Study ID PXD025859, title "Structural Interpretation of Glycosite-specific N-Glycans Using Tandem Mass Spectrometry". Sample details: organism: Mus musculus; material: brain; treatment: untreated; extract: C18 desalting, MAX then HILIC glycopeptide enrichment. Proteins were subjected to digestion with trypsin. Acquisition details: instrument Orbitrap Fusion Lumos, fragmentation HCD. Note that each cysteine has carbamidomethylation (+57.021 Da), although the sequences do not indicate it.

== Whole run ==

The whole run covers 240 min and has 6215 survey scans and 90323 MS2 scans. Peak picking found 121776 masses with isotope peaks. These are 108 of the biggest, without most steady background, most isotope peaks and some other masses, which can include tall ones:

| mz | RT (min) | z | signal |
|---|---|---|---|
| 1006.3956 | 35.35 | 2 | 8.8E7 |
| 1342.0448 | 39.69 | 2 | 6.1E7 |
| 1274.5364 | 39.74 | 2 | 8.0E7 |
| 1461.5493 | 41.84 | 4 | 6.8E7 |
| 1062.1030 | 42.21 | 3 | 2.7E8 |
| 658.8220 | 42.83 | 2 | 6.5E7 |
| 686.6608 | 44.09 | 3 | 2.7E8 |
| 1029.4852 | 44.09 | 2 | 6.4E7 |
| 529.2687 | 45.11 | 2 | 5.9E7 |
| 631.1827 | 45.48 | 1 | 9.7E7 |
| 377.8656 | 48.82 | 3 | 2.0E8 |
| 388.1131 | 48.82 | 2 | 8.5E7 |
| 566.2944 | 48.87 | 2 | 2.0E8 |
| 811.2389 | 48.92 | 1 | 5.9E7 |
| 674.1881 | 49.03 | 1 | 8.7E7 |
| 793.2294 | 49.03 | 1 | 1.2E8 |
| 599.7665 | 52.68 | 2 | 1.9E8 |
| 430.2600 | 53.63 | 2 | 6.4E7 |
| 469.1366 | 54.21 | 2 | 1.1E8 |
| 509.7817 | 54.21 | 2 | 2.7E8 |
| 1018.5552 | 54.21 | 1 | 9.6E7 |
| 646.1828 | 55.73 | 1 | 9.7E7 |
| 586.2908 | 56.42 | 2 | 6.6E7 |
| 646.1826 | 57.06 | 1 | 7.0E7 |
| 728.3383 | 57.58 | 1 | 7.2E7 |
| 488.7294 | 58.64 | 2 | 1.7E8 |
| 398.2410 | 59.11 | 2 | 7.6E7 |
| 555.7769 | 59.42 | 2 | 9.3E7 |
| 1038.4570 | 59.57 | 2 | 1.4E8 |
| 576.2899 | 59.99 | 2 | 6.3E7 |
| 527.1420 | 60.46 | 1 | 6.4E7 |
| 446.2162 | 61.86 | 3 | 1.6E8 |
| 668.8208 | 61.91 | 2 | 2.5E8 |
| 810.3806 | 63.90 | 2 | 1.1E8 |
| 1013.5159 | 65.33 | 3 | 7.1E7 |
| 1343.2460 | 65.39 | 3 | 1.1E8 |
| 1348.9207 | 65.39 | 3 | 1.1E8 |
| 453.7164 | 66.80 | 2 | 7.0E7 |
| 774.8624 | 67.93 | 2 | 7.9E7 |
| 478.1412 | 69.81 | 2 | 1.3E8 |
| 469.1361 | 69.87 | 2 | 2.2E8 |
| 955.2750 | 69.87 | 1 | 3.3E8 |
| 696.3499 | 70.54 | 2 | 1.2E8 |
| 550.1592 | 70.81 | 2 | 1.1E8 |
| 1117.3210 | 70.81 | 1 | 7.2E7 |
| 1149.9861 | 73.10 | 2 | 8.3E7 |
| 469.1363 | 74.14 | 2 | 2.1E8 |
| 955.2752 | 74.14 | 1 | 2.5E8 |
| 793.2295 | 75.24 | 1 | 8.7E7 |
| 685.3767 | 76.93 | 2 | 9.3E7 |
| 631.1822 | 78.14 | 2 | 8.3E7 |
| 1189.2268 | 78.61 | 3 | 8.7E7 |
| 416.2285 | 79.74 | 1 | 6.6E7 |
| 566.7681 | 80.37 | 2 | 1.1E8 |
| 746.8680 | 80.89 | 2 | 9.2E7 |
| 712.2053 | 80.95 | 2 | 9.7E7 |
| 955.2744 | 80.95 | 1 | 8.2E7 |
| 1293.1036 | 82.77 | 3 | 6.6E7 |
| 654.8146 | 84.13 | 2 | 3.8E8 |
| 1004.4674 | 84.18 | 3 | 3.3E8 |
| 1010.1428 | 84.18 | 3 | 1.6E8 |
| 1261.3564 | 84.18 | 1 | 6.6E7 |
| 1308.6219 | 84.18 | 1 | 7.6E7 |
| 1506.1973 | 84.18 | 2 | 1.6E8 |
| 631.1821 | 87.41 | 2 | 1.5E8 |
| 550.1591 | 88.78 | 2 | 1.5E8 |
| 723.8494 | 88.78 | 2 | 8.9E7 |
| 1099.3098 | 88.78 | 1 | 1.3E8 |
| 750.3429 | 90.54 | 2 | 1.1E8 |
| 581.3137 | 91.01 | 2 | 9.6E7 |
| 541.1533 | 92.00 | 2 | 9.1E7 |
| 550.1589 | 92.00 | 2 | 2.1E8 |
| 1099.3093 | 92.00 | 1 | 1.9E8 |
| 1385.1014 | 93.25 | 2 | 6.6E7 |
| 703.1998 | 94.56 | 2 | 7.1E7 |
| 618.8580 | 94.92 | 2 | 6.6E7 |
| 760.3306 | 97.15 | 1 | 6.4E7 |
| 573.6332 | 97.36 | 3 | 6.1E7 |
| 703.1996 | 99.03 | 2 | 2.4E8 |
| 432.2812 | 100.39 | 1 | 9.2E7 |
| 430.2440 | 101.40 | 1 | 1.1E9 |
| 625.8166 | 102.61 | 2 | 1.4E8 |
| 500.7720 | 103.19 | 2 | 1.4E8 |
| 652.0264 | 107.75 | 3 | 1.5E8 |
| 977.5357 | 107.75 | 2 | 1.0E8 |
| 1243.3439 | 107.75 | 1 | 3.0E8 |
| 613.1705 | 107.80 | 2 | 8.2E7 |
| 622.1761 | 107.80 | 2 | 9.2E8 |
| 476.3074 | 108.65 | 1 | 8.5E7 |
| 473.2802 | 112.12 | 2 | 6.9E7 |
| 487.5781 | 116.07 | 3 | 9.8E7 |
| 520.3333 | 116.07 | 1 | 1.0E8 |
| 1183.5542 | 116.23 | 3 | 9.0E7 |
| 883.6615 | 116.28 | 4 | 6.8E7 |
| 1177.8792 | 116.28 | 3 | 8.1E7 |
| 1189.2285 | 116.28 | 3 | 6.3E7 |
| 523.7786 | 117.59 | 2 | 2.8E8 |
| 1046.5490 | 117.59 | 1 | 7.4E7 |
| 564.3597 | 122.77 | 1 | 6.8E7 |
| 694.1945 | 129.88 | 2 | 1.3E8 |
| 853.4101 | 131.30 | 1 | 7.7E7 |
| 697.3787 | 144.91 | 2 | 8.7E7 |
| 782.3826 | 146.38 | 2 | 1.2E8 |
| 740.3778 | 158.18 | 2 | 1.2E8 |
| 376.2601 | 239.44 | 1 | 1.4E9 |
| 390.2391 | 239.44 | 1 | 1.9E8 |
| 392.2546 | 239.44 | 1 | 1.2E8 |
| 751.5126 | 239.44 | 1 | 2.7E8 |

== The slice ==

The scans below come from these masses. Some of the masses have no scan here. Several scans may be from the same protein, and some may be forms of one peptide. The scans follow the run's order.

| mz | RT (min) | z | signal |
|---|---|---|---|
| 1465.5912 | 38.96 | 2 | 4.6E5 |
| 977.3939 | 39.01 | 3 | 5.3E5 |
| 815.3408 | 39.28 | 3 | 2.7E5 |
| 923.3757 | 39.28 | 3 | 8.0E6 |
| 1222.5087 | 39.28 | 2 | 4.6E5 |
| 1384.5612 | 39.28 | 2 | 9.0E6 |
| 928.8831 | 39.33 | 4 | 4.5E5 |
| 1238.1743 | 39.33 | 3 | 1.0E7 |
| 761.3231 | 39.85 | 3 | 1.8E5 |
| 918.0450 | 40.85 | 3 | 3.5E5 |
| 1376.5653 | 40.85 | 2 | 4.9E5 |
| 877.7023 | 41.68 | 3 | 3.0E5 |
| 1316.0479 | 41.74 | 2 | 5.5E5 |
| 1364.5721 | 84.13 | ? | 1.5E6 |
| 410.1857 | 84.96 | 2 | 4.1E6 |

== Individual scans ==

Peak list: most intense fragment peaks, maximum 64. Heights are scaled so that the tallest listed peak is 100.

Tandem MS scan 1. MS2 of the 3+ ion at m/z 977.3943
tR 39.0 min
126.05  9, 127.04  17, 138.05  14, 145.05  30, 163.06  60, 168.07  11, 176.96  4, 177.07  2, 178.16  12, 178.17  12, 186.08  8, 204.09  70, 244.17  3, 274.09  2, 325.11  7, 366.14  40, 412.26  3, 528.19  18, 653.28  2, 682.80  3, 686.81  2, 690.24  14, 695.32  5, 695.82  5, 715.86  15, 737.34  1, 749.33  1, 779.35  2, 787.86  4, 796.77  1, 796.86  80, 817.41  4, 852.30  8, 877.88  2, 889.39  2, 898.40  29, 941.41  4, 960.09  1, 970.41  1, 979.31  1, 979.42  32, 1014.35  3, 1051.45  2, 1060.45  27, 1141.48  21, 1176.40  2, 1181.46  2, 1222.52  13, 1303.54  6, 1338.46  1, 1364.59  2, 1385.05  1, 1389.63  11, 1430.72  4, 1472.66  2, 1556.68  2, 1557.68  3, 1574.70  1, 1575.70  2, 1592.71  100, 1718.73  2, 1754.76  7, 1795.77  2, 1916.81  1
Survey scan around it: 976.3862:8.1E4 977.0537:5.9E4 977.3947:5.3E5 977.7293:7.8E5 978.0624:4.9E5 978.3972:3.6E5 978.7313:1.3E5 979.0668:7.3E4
Sequences that fit: {"VETGEN[+1540.5285]CTSPAPK": 0.90}
Peak labels:
138.05: HexNAc fragment
168.07: HexNAc-2H2O
186.08: HexNAc-H2O
204.09: HexNAc
244.17: y2
366.14: HexHexNAc
412.26: y4
528.19: Hex2HexNAc
653.28: Y3³⁺
695.32: Y0²⁺
695.82: Y0²⁺ isotope
796.86: Y1²⁺
898.40: Y2²⁺
979.42: Y3²⁺
1060.45: y10
1141.48: Y5²⁺
1389.63: Y0
1592.71: Y1
1795.77: Y2

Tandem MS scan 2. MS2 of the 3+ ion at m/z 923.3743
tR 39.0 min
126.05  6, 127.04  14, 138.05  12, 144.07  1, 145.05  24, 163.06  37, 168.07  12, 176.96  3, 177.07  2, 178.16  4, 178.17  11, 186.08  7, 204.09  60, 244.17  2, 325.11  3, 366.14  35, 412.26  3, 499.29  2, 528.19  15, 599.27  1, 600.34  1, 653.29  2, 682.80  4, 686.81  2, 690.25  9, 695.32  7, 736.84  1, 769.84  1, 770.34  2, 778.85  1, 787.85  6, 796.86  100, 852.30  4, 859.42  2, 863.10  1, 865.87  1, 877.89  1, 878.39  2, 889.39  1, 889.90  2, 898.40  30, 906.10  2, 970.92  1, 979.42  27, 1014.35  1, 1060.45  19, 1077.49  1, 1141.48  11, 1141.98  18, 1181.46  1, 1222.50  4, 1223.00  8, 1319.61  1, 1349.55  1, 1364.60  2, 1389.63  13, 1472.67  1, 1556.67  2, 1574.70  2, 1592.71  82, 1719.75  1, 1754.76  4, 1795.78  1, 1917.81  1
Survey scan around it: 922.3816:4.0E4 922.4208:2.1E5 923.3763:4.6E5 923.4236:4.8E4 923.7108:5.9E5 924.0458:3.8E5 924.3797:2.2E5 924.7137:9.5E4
Sequences that fit: {"VETGEN[+1378.4757]CTSPAPK": 0.90}
Peak labels:
138.05: HexNAc fragment
144.07: HexNAc fragment
168.07: HexNAc-2H2O
186.08: HexNAc-H2O
204.09: HexNAc
244.17: y2
366.14: HexHexNAc
412.26: y4
499.29: y5
528.19: Hex2HexNAc
599.27: Y2³⁺
600.34: y6
653.29: Y3³⁺
695.32: Y0²⁺
796.86: Y1²⁺
898.40: Y2²⁺
979.42: Y3²⁺
1060.45: Y4²⁺
1141.48: Y5²⁺
1141.98: Y5²⁺ isotope
1389.63: Y0
1592.71: Y1
1795.78: Y2

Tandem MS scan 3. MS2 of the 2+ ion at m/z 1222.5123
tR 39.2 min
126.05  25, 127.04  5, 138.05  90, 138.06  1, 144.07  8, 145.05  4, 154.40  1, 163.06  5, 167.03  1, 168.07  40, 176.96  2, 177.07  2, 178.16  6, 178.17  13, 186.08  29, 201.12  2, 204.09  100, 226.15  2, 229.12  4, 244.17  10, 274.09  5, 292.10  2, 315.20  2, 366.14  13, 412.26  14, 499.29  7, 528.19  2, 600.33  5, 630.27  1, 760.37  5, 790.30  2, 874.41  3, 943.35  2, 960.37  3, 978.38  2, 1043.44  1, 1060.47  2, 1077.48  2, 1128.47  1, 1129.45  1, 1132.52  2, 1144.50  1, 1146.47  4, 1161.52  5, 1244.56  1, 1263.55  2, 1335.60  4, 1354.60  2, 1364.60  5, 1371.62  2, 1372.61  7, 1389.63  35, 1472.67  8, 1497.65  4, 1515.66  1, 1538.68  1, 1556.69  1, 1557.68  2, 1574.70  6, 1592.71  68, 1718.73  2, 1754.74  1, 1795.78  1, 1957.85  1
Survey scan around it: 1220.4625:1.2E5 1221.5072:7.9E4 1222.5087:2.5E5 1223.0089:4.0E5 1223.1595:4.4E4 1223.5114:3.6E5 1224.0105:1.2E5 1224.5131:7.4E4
Sequences that fit: {"VETGENCTSPAPK plus an N-glycan near 1054 Da; its composition is open": 0.90}
Peak labels:
138.05: HexNAc fragment
144.07: HexNAc fragment
168.07: HexNAc-2H2O
186.08: HexNAc-H2O
201.12: a2
204.09: HexNAc
226.15: y2-H2O
229.12: b2
244.17: y2
315.20: y3
366.14: HexHexNAc
412.26: y4
499.29: y5
528.19: Hex2HexNAc
600.33: y6
630.27: b6
760.37: y7
790.30: b7
874.41: y8
960.37: b9-H2O
978.38: b9
1043.44: y10-NH3
1060.47: y10
1129.45: b11-NH3
1144.50: y11-NH3
1146.47: b11
1161.52: y11
1389.63: Y0
1592.71: Y1
1795.78: Y2
1957.85: Y3

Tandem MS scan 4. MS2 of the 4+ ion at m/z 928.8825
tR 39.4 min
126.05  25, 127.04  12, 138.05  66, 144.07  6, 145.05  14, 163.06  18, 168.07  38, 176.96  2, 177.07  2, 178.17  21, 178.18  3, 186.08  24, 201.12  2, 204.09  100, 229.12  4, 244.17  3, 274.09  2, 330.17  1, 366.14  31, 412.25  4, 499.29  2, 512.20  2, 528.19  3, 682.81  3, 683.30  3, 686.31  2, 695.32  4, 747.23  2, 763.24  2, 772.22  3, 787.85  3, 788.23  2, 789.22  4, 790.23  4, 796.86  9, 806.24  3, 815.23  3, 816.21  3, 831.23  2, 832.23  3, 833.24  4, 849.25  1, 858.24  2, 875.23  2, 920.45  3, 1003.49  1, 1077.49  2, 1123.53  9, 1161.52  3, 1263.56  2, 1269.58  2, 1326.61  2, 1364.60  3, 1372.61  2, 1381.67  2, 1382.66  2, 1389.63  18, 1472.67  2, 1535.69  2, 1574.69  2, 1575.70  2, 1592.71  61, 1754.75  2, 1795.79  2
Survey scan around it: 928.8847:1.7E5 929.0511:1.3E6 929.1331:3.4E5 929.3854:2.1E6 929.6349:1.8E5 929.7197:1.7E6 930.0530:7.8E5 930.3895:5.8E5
Sequences that fit: {"VETGENCTSPAPK, glycosylated (about 2321 Da of glycan, composition uncertain), taking the precursor as the M+2 isotope peak": 0.90}
Peak labels:
138.05: HexNAc fragment
144.07: HexNAc fragment
168.07: HexNAc-2H2O
186.08: HexNAc-H2O
201.12: a2
204.09: HexNAc
229.12: b2
244.17: y2
330.17: b3
366.14: HexHexNAc
412.25: y4
499.29: y5
512.20: HexHexNAcFuc
528.19: Hex2HexNAc
695.32: Y0²⁺
796.86: Y1²⁺
1161.52: y11
1389.63: Y0
1592.71: Y1
1795.79: Y2

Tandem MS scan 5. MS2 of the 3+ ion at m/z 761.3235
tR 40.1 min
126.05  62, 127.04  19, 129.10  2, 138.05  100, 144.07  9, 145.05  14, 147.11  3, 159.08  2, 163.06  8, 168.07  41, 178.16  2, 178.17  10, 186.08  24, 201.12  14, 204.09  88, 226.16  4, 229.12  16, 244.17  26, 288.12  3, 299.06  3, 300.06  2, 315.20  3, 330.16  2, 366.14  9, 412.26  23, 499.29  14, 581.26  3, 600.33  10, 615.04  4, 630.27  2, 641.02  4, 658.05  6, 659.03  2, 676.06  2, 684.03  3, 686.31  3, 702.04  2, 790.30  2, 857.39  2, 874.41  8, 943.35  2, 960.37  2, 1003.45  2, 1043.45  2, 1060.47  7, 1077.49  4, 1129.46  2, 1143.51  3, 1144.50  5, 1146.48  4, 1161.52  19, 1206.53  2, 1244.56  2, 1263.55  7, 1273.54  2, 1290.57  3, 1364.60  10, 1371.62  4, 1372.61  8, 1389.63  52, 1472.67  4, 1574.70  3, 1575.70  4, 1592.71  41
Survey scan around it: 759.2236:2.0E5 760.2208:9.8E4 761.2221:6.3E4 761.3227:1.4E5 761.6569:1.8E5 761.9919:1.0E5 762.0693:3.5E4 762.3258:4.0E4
Sequences that fit: {"VETGEN[+892.3172]CTSPAPK": 0.90}
Peak labels:
129.10: y1-H2O
138.05: HexNAc fragment
144.07: HexNAc fragment
147.11: y1
159.08: internal TG
168.07: HexNAc-2H2O
186.08: HexNAc-H2O
201.12: a2
204.09: HexNAc
226.16: y2-H2O
229.12: b2
244.17: y2
288.12: internal ETG
315.20: y3
330.16: b3
366.14: HexHexNAc
412.26: y4
499.29: y5
581.26: y11²⁺
600.33: y6
630.27: b6
790.30: b7
857.39: y8-NH3
874.41: y8
960.37: b9-H2O
1003.45: y9
1043.45: y10-NH3
1060.47: y10
1143.51: y11-H2O
1144.50: y11-NH3
1146.48: b11
1161.52: y11
1273.54: y12-NH3
1290.57: y12
1389.63: Y0
1592.71: Y1

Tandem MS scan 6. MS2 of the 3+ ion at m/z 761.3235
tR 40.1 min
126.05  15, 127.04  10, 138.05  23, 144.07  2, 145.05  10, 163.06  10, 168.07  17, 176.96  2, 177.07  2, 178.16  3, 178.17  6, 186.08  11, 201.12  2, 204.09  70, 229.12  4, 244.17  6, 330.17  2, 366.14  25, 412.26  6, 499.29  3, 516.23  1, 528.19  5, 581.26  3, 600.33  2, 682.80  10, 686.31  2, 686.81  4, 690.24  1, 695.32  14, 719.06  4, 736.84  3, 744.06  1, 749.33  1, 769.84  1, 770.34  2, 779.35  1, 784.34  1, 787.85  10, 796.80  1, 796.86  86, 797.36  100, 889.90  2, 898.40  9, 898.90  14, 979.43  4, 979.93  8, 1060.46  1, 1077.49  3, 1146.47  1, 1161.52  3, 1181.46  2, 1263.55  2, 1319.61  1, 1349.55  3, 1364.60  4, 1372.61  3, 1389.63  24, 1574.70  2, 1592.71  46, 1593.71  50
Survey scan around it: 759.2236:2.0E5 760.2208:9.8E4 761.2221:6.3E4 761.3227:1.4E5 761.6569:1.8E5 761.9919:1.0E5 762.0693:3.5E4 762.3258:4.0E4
Sequences that fit: {"VETGEN[+892.3172]CTSPAPK": 0.90}
Peak labels:
138.05: HexNAc fragment
144.07: HexNAc fragment
168.07: HexNAc-2H2O
186.08: HexNAc-H2O
201.12: a2
204.09: HexNAc
229.12: b2
244.17: y2
330.17: b3
366.14: HexHexNAc
412.26: y4
499.29: y5
516.23: b5
528.19: Hex2HexNAc
581.26: y11²⁺
600.33: y6
695.32: Y0²⁺
796.86: Y1²⁺
797.36: Y1²⁺ isotope
898.40: Y2²⁺
898.90: Y2²⁺ isotope
979.43: Y3²⁺
979.93: Y3²⁺ isotope
1146.47: b11
1161.52: y11
1389.63: Y0
1592.71: Y1
1593.71: Y1 isotope

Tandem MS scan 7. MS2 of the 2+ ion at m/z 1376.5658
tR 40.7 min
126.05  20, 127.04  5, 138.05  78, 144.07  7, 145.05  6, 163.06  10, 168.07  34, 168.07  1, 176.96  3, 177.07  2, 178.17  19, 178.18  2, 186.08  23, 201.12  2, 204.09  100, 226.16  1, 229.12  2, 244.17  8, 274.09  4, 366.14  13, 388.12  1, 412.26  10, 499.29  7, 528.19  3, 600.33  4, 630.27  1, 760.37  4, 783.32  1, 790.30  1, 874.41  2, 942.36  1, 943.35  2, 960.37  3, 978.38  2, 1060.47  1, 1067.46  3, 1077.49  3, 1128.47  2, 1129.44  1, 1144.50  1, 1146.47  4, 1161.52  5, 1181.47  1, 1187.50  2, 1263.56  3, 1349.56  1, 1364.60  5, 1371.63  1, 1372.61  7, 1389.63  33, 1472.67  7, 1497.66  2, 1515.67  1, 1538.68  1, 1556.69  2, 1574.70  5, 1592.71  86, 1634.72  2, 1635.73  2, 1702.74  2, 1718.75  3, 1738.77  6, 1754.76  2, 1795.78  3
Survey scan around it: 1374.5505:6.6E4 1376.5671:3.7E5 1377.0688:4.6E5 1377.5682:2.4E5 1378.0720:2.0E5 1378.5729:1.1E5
Sequences that fit: {"VETGEN[+1362.4808]CTSPAPK": 0.90}
Peak labels:
138.05: HexNAc fragment
144.07: HexNAc fragment
168.07: HexNAc-2H2O
186.08: HexNAc-H2O
201.12: a2
204.09: HexNAc
226.16: y2-H2O
229.12: b2
244.17: y2
366.14: HexHexNAc
412.26: y4
499.29: y5
528.19: Hex2HexNAc
600.33: y6
630.27: b6
760.37: y7
790.30: b7
874.41: y8
960.37: b9-H2O
978.38: b9
1060.47: y10
1128.47: b11-H2O
1129.44: b11-NH3
1144.50: y11-NH3
1146.47: b11
1161.52: y11
1389.63: Y0
1592.71: Y1
1738.77: Y1+Fuc
1795.78: Y2

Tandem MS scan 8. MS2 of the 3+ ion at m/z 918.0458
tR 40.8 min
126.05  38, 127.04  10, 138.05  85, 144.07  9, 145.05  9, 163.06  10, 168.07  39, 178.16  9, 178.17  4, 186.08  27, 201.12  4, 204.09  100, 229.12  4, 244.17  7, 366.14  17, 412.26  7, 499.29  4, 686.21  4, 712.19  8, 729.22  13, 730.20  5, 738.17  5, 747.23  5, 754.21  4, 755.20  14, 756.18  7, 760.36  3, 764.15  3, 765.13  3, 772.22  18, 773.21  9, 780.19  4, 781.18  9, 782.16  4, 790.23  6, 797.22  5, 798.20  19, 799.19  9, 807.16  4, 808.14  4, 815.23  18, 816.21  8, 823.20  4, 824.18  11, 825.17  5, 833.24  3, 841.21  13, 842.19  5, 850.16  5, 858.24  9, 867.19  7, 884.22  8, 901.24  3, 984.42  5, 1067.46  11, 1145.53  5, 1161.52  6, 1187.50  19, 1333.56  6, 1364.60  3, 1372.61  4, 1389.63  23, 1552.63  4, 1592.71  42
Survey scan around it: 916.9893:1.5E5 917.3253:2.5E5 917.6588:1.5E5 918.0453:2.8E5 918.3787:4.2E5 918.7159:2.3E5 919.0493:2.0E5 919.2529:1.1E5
Sequences that fit: {"VETGEN[+1362.4808]CTSPAPK": 0.90}
Peak labels:
138.05: HexNAc fragment
144.07: HexNAc fragment
168.07: HexNAc-2H2O
186.08: HexNAc-H2O
201.12: a2
204.09: HexNAc
229.12: b2
244.17: y2
366.14: HexHexNAc
412.26: y4
499.29: y5
760.36: y7
1161.52: y11
1389.63: Y0
1592.71: Y1

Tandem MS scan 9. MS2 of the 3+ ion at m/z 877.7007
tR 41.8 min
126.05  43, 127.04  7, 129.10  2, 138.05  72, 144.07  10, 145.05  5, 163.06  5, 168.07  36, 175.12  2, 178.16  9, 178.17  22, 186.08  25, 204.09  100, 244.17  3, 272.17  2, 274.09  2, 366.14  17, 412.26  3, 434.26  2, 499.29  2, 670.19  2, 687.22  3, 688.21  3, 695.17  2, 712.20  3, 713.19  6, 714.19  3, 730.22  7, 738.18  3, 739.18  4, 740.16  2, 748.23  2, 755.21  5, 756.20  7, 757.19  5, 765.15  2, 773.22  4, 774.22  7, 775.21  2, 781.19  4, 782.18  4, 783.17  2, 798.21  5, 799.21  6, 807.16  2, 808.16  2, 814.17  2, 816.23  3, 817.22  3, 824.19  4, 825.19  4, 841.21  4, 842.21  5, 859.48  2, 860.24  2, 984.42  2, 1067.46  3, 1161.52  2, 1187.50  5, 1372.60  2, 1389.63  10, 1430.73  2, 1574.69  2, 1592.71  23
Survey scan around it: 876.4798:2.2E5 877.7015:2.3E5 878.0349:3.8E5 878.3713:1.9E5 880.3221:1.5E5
Sequences that fit: {"VETGEN[+1241.4545]CTSPAPK": 0.90}
Peak labels:
129.10: y1-H2O
138.05: HexNAc fragment
144.07: HexNAc fragment
168.07: HexNAc-2H2O
186.08: HexNAc-H2O
204.09: HexNAc
244.17: y2
366.14: HexHexNAc
412.26: y4
499.29: y5
1161.52: y11
1389.63: Y0
1592.71: Y1

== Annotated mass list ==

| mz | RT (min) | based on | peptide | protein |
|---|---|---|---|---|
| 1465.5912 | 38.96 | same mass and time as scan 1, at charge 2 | VETGEN[+1540.5285]CTSPAPK | Itpr1 |
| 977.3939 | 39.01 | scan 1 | VETGEN[+1540.5285]CTSPAPK | Itpr1 |
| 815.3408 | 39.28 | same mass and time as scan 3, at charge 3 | VETGENCTSPAPK with an N-glycan of about 1054 Da, composition not settled | Itpr1 |
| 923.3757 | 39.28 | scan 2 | VETGEN[+1378.4757]CTSPAPK | Itpr1 |
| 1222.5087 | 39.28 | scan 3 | VETGENCTSPAPK, glycosylated (about 1054 Da of glycan, composition uncertain) | Itpr1 |
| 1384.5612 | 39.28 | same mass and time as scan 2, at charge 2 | VETGEN[+1378.4757]CTSPAPK | Itpr1 |
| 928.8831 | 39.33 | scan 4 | VETGENCTSPAPK carrying about 2321 Da of N-glycan of unsettled composition, taking the precursor as the M+2 isotope peak | Itpr1 |
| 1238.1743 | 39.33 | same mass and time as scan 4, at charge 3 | VETGENCTSPAPK carrying about 2321 Da of N-glycan of unsettled composition, taking the precursor as the M+2 isotope peak | Itpr1 |
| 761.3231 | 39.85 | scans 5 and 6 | VETGEN[+892.3172]CTSPAPK | Itpr1 |
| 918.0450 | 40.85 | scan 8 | VETGEN[+1362.4808]CTSPAPK | Itpr1 |
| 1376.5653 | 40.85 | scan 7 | VETGEN[+1362.4808]CTSPAPK | Itpr1 |
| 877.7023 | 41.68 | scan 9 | VETGEN[+1241.4545]CTSPAPK | Itpr1 |
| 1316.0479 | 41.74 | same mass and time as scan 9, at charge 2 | VETGEN[+1241.4545]CTSPAPK | Itpr1 |
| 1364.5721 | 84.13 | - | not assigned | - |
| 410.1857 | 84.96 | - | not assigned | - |